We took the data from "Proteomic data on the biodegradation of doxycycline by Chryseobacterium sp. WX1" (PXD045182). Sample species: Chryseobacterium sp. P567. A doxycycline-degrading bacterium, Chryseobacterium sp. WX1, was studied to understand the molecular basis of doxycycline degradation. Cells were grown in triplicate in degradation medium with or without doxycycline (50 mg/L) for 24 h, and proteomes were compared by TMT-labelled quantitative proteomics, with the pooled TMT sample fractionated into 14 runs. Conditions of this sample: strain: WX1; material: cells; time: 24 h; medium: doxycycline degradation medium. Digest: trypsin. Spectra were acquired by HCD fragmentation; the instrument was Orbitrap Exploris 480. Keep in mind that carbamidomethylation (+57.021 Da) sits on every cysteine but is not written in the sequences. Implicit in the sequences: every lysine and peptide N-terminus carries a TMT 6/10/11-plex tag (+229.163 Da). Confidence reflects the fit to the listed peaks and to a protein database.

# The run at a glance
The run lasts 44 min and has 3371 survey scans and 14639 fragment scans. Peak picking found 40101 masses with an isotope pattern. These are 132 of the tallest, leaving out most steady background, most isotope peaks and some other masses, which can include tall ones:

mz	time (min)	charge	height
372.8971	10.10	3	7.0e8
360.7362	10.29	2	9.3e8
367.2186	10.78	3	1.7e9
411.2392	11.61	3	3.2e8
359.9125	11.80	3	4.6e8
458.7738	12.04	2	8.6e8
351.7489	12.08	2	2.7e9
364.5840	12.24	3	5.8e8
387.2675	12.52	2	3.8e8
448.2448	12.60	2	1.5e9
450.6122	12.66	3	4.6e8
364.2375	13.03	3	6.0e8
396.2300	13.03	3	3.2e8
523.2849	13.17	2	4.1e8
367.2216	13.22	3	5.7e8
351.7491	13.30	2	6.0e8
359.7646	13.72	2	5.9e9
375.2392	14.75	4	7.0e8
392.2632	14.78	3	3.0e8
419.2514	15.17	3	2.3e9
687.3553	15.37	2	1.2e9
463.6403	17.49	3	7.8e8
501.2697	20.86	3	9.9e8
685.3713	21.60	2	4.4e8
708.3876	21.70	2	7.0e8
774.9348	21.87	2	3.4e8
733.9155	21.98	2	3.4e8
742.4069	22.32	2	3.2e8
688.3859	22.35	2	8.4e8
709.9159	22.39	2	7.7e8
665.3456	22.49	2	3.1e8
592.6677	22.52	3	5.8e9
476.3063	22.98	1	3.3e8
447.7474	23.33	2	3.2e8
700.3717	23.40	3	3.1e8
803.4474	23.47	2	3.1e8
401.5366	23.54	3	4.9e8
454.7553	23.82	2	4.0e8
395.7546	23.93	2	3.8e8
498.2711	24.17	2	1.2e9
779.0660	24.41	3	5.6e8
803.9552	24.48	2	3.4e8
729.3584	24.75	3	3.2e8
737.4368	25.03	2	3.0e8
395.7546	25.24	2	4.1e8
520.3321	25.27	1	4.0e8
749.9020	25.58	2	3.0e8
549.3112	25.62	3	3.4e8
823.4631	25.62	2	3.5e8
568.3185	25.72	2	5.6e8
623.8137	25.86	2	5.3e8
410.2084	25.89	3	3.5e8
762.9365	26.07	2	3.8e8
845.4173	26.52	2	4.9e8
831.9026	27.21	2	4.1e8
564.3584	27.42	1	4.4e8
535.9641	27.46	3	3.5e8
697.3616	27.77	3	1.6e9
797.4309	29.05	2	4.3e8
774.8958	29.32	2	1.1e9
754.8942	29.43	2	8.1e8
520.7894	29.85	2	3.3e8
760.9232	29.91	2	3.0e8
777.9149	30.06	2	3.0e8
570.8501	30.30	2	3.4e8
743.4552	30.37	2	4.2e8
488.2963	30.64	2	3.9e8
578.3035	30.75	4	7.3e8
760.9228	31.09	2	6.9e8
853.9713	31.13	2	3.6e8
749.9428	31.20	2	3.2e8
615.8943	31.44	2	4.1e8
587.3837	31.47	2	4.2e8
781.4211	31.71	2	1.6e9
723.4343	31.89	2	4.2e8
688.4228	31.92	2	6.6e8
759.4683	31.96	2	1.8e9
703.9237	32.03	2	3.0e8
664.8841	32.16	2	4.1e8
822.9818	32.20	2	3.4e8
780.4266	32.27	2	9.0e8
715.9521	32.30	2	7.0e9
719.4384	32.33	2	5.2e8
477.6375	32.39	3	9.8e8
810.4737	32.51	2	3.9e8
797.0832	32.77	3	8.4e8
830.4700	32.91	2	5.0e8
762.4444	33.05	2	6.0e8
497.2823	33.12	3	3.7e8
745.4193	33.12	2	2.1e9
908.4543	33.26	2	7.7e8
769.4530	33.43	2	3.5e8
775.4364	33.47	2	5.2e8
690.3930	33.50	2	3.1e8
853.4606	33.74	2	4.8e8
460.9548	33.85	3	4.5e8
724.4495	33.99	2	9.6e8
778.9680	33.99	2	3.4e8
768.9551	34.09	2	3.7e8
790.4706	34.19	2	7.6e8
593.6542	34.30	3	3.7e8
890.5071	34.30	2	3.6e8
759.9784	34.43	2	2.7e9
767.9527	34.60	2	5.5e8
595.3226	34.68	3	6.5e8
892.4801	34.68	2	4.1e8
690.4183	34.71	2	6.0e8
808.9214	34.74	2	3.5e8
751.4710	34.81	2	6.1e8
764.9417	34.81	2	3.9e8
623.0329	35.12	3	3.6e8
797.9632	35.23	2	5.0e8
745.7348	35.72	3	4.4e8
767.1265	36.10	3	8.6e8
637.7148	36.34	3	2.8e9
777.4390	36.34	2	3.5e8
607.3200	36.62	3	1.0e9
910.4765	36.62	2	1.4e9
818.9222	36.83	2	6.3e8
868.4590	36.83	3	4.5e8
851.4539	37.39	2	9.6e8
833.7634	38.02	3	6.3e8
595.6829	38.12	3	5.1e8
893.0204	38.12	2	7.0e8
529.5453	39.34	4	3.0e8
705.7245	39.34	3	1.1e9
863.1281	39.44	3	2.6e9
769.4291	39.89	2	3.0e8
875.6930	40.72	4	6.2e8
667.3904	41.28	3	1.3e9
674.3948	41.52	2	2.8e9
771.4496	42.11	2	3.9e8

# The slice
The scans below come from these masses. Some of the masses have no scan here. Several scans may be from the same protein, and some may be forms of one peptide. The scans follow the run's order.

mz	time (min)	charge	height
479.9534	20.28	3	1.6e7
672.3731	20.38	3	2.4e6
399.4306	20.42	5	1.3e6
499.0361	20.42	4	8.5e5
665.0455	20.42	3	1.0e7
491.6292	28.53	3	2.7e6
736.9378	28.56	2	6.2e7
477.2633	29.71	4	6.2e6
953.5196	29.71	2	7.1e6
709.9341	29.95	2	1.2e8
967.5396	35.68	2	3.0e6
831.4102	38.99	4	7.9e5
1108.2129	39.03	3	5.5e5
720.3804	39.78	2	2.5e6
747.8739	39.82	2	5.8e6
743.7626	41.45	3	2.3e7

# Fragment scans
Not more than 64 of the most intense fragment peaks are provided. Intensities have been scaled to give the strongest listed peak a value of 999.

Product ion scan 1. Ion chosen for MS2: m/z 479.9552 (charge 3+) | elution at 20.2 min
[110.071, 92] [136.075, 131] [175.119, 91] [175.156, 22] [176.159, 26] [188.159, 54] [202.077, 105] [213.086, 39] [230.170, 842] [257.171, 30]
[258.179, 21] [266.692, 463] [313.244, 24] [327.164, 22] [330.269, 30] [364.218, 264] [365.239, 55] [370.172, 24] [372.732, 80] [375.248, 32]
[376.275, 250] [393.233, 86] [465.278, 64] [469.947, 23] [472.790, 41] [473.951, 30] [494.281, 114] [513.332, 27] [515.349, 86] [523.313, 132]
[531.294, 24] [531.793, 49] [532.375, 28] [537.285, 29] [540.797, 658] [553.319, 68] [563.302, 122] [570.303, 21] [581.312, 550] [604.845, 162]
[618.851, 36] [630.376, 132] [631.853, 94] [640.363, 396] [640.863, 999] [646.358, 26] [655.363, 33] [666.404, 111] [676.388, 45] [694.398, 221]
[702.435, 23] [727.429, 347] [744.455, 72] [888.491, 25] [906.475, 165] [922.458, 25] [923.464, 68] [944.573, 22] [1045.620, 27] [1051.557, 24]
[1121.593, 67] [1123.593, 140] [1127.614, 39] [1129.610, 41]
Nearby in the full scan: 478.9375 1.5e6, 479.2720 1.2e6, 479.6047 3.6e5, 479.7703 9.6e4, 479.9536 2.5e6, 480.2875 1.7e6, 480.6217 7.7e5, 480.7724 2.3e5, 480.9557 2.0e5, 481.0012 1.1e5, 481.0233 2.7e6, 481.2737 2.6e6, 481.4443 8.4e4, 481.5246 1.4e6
Peak identities:
376.275 → y1 +K
532.375 → y2 +R
266.692 → y2²⁺
744.455 → y4 +PD
372.732 → y4²⁺
944.573 → y6 +SI
472.790 → y6²⁺
1045.620 → y7 +T
523.313 → y7²⁺
393.233 → b1 +Y
494.281 → b2 +T
581.312 → b3 +S
694.398 → b4 +I
906.475 → b6 +PD
531.793 → b7²⁺ +R
515.349 → y2-NH3
258.179 → y2-NH3²⁺
630.376 → y3-NH3
727.429 → y4-NH3
364.218 → y4-NH3²⁺
563.302 → b3-H2O
676.388 → b4-H2O
365.239 → a1
553.319 → a3
666.404 → a4
473.951 → parent-H2O³⁺
213.086 → internal PD
136.075 → imm(Y)
230.170 → whole tag
Rank 1: YTSIPDRK
Estimated probability: 98%
Source protein: UDP-N-acetylmuramoyl-L-alanyl-D-glutamate--2,6-diaminopimelate ligase (murE, A0A411DSB2, Chryseobacterium indologenes)

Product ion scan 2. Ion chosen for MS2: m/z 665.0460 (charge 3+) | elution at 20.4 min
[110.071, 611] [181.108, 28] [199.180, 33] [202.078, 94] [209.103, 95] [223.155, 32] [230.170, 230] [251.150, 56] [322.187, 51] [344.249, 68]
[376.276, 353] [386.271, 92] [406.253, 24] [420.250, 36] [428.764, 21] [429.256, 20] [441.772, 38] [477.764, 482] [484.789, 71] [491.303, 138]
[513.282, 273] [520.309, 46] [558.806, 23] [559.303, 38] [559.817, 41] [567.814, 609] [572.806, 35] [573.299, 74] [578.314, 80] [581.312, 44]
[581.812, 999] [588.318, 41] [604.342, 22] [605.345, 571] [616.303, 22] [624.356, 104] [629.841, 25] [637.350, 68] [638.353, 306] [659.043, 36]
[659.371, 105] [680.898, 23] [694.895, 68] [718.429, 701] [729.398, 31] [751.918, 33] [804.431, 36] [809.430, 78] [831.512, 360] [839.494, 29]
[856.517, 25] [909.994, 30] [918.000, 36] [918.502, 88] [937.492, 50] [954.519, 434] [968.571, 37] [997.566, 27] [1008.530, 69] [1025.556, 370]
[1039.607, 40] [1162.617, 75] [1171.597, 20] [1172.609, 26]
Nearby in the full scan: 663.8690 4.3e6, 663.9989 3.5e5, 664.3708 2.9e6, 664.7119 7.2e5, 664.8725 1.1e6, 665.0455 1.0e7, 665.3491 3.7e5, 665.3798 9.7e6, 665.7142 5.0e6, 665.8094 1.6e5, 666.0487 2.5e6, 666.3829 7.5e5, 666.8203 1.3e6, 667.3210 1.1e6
Peak identities:
376.276 → y1 +K
491.303 → y2 +D
605.345 → y3 +N
718.429 → y4 +I
831.512 → y5 +L
968.571 → y6 +H
484.789 → y6²⁺
1039.607 → y7 +A
520.309 → y7²⁺
804.431 → y12²⁺
386.271 → b1 +R
839.494 → b5
420.250 → b5²⁺
954.519 → b6 +D
477.764 → b6²⁺
1025.556 → b7 +A
513.282 → b7²⁺
1162.617 → b8 +H
581.812 → b8²⁺
638.353 → b9²⁺ +L
694.895 → b10²⁺ +I
751.918 → b11²⁺ +N
809.430 → b12²⁺ +D
588.318 → y3-NH3
937.492 → b6-NH3
1008.530 → b7-NH3
572.806 → b8-H2O²⁺
573.299 → b8-NH3²⁺
629.841 → b9-NH3²⁺
997.566 → a7
659.043 → parent-H2O³⁺
659.371 → parent-NH3³⁺
181.108 → internal AH-CO
209.103 → internal AH
223.155 → internal HL-CO
251.150 → internal HL
322.187 → internal AHL
110.071 → imm(H)
230.170 → whole tag
Rank 1: RPVQEDAHLINDK
Estimated probability: 99%
Source protein: Translation initiation factor IF-3 (infC, A0A1Z3W0L9, Chryseobacterium indologenes)

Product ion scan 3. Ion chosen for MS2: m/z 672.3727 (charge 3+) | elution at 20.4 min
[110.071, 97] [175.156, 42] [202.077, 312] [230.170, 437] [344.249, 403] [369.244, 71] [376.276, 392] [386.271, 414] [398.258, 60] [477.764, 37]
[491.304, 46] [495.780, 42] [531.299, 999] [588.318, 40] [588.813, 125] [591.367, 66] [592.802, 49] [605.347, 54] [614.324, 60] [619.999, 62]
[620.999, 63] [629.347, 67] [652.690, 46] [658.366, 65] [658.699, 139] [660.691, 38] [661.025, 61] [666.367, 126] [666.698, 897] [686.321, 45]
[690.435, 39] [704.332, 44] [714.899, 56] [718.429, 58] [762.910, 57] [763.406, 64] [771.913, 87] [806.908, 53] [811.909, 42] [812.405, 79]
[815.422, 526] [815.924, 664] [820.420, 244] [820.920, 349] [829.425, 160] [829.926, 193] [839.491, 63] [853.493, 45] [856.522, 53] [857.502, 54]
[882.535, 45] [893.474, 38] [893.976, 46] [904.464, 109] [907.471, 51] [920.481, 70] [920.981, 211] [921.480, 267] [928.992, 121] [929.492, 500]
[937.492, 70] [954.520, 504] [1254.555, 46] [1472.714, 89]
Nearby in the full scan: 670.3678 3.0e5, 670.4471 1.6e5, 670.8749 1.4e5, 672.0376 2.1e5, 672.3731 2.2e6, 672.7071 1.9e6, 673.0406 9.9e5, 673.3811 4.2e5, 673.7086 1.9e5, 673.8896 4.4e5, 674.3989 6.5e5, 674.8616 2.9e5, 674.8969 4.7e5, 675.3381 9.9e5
Peak identities: no ion series assigned
Rank 1: unknown

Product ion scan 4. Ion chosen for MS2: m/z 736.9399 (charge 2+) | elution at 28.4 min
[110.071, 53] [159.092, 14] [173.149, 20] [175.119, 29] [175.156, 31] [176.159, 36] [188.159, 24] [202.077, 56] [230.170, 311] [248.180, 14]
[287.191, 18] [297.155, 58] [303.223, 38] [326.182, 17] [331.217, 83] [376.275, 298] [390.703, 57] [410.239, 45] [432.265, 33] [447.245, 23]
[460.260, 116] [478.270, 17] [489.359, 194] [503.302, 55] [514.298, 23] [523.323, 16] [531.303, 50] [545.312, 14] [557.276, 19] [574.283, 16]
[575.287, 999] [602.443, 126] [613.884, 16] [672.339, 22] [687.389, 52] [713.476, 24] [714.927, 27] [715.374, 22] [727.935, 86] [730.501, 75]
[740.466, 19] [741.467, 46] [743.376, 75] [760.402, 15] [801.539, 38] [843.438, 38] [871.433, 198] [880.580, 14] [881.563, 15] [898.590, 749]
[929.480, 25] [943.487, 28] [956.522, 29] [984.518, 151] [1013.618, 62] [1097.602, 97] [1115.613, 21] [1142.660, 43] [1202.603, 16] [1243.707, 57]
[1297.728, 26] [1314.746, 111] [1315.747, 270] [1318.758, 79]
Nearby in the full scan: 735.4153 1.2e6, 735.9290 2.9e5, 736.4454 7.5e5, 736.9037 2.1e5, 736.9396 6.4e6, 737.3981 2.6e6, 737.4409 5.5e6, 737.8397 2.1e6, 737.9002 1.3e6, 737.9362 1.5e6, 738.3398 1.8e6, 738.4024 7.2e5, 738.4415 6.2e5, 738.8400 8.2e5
Peak identities:
376.275 → y1 +K
489.359 → y2 +I
602.443 → y3 +I
730.501 → y4 +Q
801.539 → y5 +A
898.590 → y6 +P
1013.618 → y7 +D
1142.660 → y8 +E
331.217 → b1 +T
460.260 → b2 +E
575.287 → b3 +D
672.339 → b4 +P
743.376 → b5 +A
871.433 → b6 +Q
984.518 → b7 +I
1097.602 → b8 +I
713.476 → y4-NH3
881.563 → y6-NH3
557.276 → b3-H2O
303.223 → a1
432.265 → a2
843.438 → a6
956.522 → a7
727.935 → parent-H2O²⁺
297.155 → internal PAQ
410.239 → internal PAQI
523.323 → internal PAQII
230.170 → whole tag
Rank 1: TEDPAQIIK
Estimated probability: 99%
Source protein: UDP-N-acetylmuramoyl-L-alanyl-D-glutamate--2,6-diaminopimelate ligase (murE, A0A411DSB2, Chryseobacterium indologenes)

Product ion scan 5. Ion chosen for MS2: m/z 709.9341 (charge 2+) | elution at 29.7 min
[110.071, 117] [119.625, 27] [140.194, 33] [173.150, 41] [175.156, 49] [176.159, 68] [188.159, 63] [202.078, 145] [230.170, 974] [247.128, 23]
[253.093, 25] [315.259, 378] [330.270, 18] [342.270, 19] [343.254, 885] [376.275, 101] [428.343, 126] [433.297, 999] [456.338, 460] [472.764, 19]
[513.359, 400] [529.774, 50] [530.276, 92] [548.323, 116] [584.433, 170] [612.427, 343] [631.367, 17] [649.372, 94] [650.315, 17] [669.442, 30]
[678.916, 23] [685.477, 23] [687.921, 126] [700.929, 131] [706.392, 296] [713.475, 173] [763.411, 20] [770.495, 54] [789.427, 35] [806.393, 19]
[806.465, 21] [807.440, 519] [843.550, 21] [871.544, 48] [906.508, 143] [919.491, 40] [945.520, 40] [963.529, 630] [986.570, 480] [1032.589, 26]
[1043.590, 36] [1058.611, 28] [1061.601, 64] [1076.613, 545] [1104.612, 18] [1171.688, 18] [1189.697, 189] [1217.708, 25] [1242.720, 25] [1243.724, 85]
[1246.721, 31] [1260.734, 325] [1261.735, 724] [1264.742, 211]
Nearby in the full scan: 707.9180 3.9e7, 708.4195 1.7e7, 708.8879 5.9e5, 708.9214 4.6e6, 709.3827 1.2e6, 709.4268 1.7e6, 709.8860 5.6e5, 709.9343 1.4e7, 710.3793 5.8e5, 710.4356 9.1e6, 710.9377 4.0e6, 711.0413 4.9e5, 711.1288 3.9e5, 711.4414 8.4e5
Peak identities:
376.275 → y1 +K
433.297 → y2 +G
548.323 → y3 +N[Deamidated]
649.372 → y4 +T
706.392 → y5 +G
807.440 → y6 +T
906.508 → y7 +V
963.529 → y8 +G
1076.613 → y9 +I
343.254 → b1 +L
456.338 → b2 +I
513.359 → b3 +G
612.427 → b4 +V
713.475 → b5 +T
770.495 → b6 +G
871.544 → b7 +T
986.570 → b8 +N[Deamidated]
1043.590 → b9 +G
631.367 → y4-H2O
789.427 → y6-H2O
945.520 → y8-H2O
1058.611 → y9-H2O
315.259 → a1
428.343 → a2
584.433 → a4
685.477 → a5
843.550 → a7
700.929 → parent-H2O²⁺
230.170 → whole tag
Rank 1: LIGVTGTN[Deamidated]GK
Estimated probability: 99%
Source protein: UDP-N-acetylmuramoyl-L-alanyl-D-glutamate--2,6-diaminopimelate ligase (murE, A0A411DSB2, Chryseobacterium indologenes)

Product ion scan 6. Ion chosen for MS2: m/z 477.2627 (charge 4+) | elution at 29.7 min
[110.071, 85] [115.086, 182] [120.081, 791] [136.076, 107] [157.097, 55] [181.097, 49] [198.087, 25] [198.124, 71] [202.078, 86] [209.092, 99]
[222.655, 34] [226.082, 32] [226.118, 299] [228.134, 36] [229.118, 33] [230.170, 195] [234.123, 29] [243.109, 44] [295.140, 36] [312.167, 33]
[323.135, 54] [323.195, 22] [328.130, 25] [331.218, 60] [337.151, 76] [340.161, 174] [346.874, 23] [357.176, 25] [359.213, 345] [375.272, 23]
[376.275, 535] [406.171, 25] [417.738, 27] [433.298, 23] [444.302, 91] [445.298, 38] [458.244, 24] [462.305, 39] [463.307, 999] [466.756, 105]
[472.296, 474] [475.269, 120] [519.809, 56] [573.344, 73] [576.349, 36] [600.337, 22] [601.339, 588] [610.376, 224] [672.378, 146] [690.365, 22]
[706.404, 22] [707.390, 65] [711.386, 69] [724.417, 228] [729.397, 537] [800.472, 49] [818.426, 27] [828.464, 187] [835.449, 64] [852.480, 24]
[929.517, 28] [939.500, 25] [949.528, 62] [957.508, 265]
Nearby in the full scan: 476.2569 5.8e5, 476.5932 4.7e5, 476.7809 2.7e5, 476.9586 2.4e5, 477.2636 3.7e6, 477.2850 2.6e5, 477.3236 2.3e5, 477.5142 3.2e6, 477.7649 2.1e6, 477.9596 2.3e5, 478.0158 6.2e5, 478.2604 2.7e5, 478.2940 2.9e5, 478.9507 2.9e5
Peak identities:
376.275 → y1 +K
463.307 → y2 +S
610.376 → y3 +F
724.417 → y4 +N
852.480 → y5 +Q
949.528 → y6 +P
475.269 → y6²⁺
359.213 → b1 +E
472.296 → b2 +I
601.339 → b3 +E
672.378 → b4 +A
729.397 → b5 +G
828.464 → b6 +V
957.508 → b7 +E
445.298 → y2-H2O
706.404 → y4-H2O
707.390 → y4-NH3
835.449 → y5-NH3
417.738 → y5-H2O²⁺
466.756 → y6-NH3²⁺
711.386 → b5-H2O
939.500 → b7-H2O
331.218 → a1
444.302 → a2
573.344 → a3
800.472 → a6
929.517 → a7
157.097 → internal GV
198.124 → internal PQ-CO
226.118 → internal PQ
228.134 → internal AGV
229.118 → internal VE
243.109 → internal QN
340.161 → internal PQN
357.176 → internal EAGV
120.081 → imm(F)
230.170 → whole tag
Rank 1: EIEAGVEPQNFSK
Estimated probability: 99%
Source protein: UDP-N-acetylmuramoyl-L-alanyl-D-glutamate--2,6-diaminopimelate ligase (murE, A0A411DSB2, Chryseobacterium indologenes)

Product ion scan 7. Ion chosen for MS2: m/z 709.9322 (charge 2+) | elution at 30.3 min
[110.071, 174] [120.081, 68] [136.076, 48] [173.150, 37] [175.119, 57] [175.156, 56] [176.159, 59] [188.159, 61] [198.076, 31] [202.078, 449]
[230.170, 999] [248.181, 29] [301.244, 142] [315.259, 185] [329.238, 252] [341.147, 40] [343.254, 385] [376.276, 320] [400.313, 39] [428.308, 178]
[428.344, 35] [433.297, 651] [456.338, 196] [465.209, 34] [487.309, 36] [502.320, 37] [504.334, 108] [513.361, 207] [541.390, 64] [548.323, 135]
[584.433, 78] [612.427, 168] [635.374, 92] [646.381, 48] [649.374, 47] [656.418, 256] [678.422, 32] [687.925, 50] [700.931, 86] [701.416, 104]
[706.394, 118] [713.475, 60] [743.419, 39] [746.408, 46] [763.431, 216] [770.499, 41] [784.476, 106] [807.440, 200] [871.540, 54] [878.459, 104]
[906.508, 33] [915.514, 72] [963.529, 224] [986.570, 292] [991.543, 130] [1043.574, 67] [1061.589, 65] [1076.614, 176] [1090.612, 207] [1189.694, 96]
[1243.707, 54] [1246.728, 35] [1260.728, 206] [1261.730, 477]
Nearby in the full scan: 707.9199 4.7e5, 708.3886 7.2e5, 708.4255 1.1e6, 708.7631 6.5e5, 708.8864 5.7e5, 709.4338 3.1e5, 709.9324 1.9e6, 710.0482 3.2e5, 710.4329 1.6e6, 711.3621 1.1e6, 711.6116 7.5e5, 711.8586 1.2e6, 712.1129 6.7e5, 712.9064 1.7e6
The same precursor as scan 5. Shared peaks include scan 5's y2, y3, y4, y5, y6, y7, y8 and y9.
Peak identities:
376.276 → y1 +K
433.297 → y2 +G
548.323 → y3 +N[Deamidated]
649.374 → y4 +T
706.394 → y5 +G
807.440 → y6 +T
906.508 → y7 +V
963.529 → y8 +G
1076.614 → y9 +I
343.254 → b1 +L
456.338 → b2 +I
513.361 → b3 +G
612.427 → b4 +V
713.475 → b5 +T
770.499 → b6 +G
871.540 → b7 +T
986.570 → b8 +N[Deamidated]
315.259 → a1
428.344 → a2
584.433 → a4
700.931 → parent-H2O²⁺
701.416 → parent-NH3²⁺
230.170 → whole tag
Rank 1: LIGVTGTN[Deamidated]GK
Estimated probability: 99%
Source protein: UDP-N-acetylmuramoyl-L-alanyl-D-glutamate--2,6-diaminopimelate ligase (murE, A0A411DSB2, Chryseobacterium indologenes)

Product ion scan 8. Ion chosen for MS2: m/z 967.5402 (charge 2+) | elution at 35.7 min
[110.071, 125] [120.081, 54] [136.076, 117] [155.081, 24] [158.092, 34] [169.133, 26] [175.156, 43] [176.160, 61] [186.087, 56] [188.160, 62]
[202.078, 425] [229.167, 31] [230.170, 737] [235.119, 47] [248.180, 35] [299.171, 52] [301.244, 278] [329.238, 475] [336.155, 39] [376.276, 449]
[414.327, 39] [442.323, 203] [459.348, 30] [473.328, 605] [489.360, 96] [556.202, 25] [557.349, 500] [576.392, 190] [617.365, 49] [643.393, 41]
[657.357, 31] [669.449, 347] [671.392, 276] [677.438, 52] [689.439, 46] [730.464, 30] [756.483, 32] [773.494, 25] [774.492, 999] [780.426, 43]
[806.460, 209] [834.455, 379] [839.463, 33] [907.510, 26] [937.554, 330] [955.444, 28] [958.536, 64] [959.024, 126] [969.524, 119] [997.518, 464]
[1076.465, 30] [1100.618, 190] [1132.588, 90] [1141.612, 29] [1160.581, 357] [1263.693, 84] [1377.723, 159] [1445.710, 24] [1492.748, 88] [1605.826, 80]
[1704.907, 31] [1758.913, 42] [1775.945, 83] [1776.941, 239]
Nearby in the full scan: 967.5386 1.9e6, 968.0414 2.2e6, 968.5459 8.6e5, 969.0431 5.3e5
Peak identities:
376.276 → y1 +K
489.360 → y2 +L
576.392 → y3 +S
677.438 → y4 +T
774.492 → y5 +P
937.554 → y6 +Y
1100.618 → y7 +Y
1263.693 → y8 +Y
1377.723 → y9 +N
1492.748 → y10 +D
1605.826 → y11 +I
329.238 → b1 +V
442.323 → b2 +I
557.349 → b3 +D
671.392 → b4 +N
834.455 → b5 +Y
997.518 → b6 +Y
1160.581 → b7 +Y
1445.710 → b10 +PTS
756.483 → y5-H2O
301.244 → a1
414.327 → a2
643.393 → a4
806.460 → a5
969.524 → a6
1132.588 → a7
958.536 → parent-H2O²⁺
959.024 → parent-NH3²⁺
556.202 → internal DNYY
136.076 → imm(Y)
230.170 → whole tag
Rank 1: VIDNYYYPTSLK
Estimated probability: 99%
Source protein: Uncharacterized protein (EU348_10445, A0A411DMI5, Chryseobacterium indologenes)

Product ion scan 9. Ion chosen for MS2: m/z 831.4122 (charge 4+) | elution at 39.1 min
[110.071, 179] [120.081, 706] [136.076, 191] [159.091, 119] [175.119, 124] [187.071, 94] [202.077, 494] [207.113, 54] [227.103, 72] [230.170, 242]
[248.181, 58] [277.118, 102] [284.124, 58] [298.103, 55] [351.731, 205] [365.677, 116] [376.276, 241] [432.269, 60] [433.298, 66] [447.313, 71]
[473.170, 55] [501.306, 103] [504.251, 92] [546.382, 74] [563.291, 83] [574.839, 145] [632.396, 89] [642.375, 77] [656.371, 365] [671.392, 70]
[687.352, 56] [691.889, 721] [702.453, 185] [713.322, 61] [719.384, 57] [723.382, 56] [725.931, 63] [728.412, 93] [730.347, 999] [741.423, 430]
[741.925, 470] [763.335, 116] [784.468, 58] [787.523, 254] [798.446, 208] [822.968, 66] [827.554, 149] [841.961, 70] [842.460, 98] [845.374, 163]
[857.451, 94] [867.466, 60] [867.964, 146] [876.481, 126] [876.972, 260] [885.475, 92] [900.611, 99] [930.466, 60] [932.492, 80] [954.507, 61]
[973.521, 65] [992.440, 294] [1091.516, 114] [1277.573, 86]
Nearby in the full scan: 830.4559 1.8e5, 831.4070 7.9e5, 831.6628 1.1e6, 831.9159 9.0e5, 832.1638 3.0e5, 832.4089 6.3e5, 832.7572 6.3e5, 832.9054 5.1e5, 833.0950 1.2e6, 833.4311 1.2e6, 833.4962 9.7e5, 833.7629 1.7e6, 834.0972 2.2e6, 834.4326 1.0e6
Peak identities:
175.119 → y1 +R
504.251 → y4 +NQS
730.347 → y6 +PE
365.677 → y6²⁺
845.374 → y7 +D
992.440 → y8 +F
1091.516 → y9 +V
1277.573 → y11 +GE
702.453 → b2 +KN[Deamidated]
351.731 → b2²⁺
501.306 → b5²⁺ +GIE
574.839 → b6²⁺ +F
656.371 → b7²⁺ +Y
691.889 → b8²⁺ +A
741.423 → b9²⁺ +V
798.446 → b10²⁺ +N
841.961 → b11²⁺ +S
885.475 → b12²⁺ +S
713.322 → y6-NH3
187.071 → internal EG
227.103 → internal PE
277.118 → internal EF
120.081 → imm(F)
136.076 → imm(Y)
230.170 → whole tag
741.925 → b9²⁺ M+1
842.460 → b11²⁺ M+1
Rank 1: KN[Deamidated]GIEFYAVNSSFEGEVFDPENQSR
Estimated probability: 99%
Source protein: Hydrolase (EU348_21480, A0A411DTB7, Chryseobacterium indologenes)

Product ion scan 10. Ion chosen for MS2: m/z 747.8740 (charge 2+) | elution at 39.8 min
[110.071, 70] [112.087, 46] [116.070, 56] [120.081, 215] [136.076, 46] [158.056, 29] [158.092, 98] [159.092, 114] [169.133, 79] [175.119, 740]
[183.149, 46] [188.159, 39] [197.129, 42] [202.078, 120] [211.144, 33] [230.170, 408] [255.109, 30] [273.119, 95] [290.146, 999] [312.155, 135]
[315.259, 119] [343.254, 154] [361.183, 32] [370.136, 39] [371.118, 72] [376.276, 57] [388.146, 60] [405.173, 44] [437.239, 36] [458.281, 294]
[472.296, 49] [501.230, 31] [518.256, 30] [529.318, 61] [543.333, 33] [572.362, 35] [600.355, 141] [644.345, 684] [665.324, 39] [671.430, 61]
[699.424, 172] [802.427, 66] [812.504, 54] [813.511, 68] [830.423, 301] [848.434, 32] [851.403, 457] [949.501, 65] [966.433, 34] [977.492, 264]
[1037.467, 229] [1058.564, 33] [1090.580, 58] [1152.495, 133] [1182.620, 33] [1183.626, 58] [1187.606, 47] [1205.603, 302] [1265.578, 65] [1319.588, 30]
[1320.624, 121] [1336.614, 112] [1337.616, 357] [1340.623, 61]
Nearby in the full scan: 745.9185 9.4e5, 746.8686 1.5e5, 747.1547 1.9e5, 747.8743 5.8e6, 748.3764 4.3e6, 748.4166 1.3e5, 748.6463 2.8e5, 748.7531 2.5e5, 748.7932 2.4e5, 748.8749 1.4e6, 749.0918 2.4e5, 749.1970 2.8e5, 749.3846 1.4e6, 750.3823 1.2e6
Peak identities:
175.119 → y1 +R
290.146 → y2 +D
405.173 → y3 +D
518.256 → y4 +I
665.324 → y5 +F
851.403 → y6 +W
966.433 → y7 +D
1037.467 → y8 +A
1152.495 → y9 +D
343.254 → b1 +L
458.281 → b2 +D
529.318 → b3 +A
644.345 → b4 +D
830.423 → b5 +W
977.492 → b6 +F
1090.580 → b7 +I
1205.603 → b8 +D
1320.624 → b9 +D
158.092 → y1-NH3
273.119 → y2-NH3
388.146 → y3-NH3
501.230 → y4-NH3
315.259 → a1
802.427 → a5
949.501 → a6
112.087 → imm(R-NH3)
120.081 → imm(F)
159.092 → imm(W)
230.170 → whole tag
Rank 1: LDADWFIDDR
Estimated probability: 99%
Source protein: Hydrolase (EU348_21480, A0A411DTB7, Chryseobacterium indologenes)

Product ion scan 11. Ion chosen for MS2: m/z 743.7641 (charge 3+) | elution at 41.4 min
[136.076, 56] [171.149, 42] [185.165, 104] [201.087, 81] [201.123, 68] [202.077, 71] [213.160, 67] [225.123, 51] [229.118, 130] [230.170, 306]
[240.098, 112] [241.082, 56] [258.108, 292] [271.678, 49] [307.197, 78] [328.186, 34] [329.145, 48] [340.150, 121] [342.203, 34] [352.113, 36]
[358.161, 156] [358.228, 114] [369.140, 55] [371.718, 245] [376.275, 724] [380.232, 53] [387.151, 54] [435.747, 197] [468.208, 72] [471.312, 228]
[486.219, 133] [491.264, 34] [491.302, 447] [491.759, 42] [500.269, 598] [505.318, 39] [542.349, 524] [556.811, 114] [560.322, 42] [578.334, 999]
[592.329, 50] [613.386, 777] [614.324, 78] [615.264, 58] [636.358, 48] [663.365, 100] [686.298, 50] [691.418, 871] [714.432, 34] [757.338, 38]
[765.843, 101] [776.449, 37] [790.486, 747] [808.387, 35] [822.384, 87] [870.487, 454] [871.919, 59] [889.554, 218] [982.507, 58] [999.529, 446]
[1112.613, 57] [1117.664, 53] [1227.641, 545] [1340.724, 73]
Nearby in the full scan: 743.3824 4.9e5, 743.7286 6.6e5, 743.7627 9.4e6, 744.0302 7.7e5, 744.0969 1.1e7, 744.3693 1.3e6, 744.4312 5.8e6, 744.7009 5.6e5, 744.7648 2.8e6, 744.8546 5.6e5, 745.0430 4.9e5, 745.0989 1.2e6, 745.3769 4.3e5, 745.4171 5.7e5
Peak identities:
376.275 → y1 +K
491.302 → y2 +D
578.334 → y3 +S
691.418 → y4 +I
790.486 → y5 +V
889.554 → y6 +V
1117.664 → y8 +DL
358.228 → b1 +Q
471.312 → b2 +I
542.349 → b3 +A
613.386 → b4 +A
870.487 → b6 +EQ
999.529 → b7 +E
1112.613 → b8 +L
1227.641 → b9 +D
1340.724 → b10 +L
560.322 → y3-H2O
982.507 → b7-NH3
185.165 → internal LV-CO
201.087 → internal AE
201.123 → internal IS
213.160 → internal LV
229.118 → internal LD
240.098 → internal EQ-H2O
258.108 → internal EQ
328.186 → internal DLV
329.145 → internal AEQ
340.150 → internal ELD-H2O
342.203 → internal LDL
358.161 → internal ELD
369.140 → internal EQE-H2O
387.151 → internal EQE
486.219 → internal QELD
230.170 → whole tag
Rank 1: QIAAEQELDLVVISDK
Estimated probability: 99%
Source protein: Translation initiation factor IF-3 (infC, A0A1Z3W0L9, Chryseobacterium indologenes)

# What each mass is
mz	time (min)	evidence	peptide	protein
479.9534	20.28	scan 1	YTSIPDRK	murE
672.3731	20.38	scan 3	unlabelled	-
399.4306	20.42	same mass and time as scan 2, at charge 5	RPVQEDAHLINDK	infC
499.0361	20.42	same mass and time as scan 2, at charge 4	RPVQEDAHLINDK	infC
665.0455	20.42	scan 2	RPVQEDAHLINDK	infC
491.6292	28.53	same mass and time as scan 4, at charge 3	TEDPAQIIK	murE
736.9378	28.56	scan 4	TEDPAQIIK	murE
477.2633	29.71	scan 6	EIEAGVEPQNFSK	murE
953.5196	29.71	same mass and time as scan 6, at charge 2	EIEAGVEPQNFSK	murE
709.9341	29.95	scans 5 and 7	LIGVTGTN[Deamidated]GK	murE
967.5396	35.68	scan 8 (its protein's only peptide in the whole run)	VIDNYYYPTSLK	Uncharacterized protein (A0A411DMI5) (rests on one peptide)
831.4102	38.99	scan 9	KN[Deamidated]GIEFYAVNSSFEGEVFDPENQSR	Hydrolase (A0A411DTB7)
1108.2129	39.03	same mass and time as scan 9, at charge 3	KN[Deamidated]GIEFYAVNSSFEGEVFDPENQSR	Hydrolase (A0A411DTB7)
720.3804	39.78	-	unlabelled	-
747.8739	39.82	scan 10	LDADWFIDDR	Hydrolase (A0A411DTB7)
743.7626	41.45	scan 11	QIAAEQELDLVVISDK	infC

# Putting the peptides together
- Scans 1, 4, 5, 6 and 7: 4 peptides of UDP-N-acetylmuramoyl-L-alanyl-D-glutamate--2,6-diaminopimelate ligase (murE, A0A411DSB2, Chryseobacterium indologenes). These scans cover residues 106-115 and 406-435 of its 486 residues.
- Scans 2 and 11: 2 peptides of Translation initiation factor IF-3 (infC, A0A1Z3W0L9, Chryseobacterium indologenes). These scans cover residues 13-25 and 50-65 of its 186 residues.
- Scans 9 and 10: 2 peptides of Hydrolase (EU348_21480, A0A411DTB7, Chryseobacterium indologenes). These scans cover residues 64-88 and 90-99 of its 143 residues.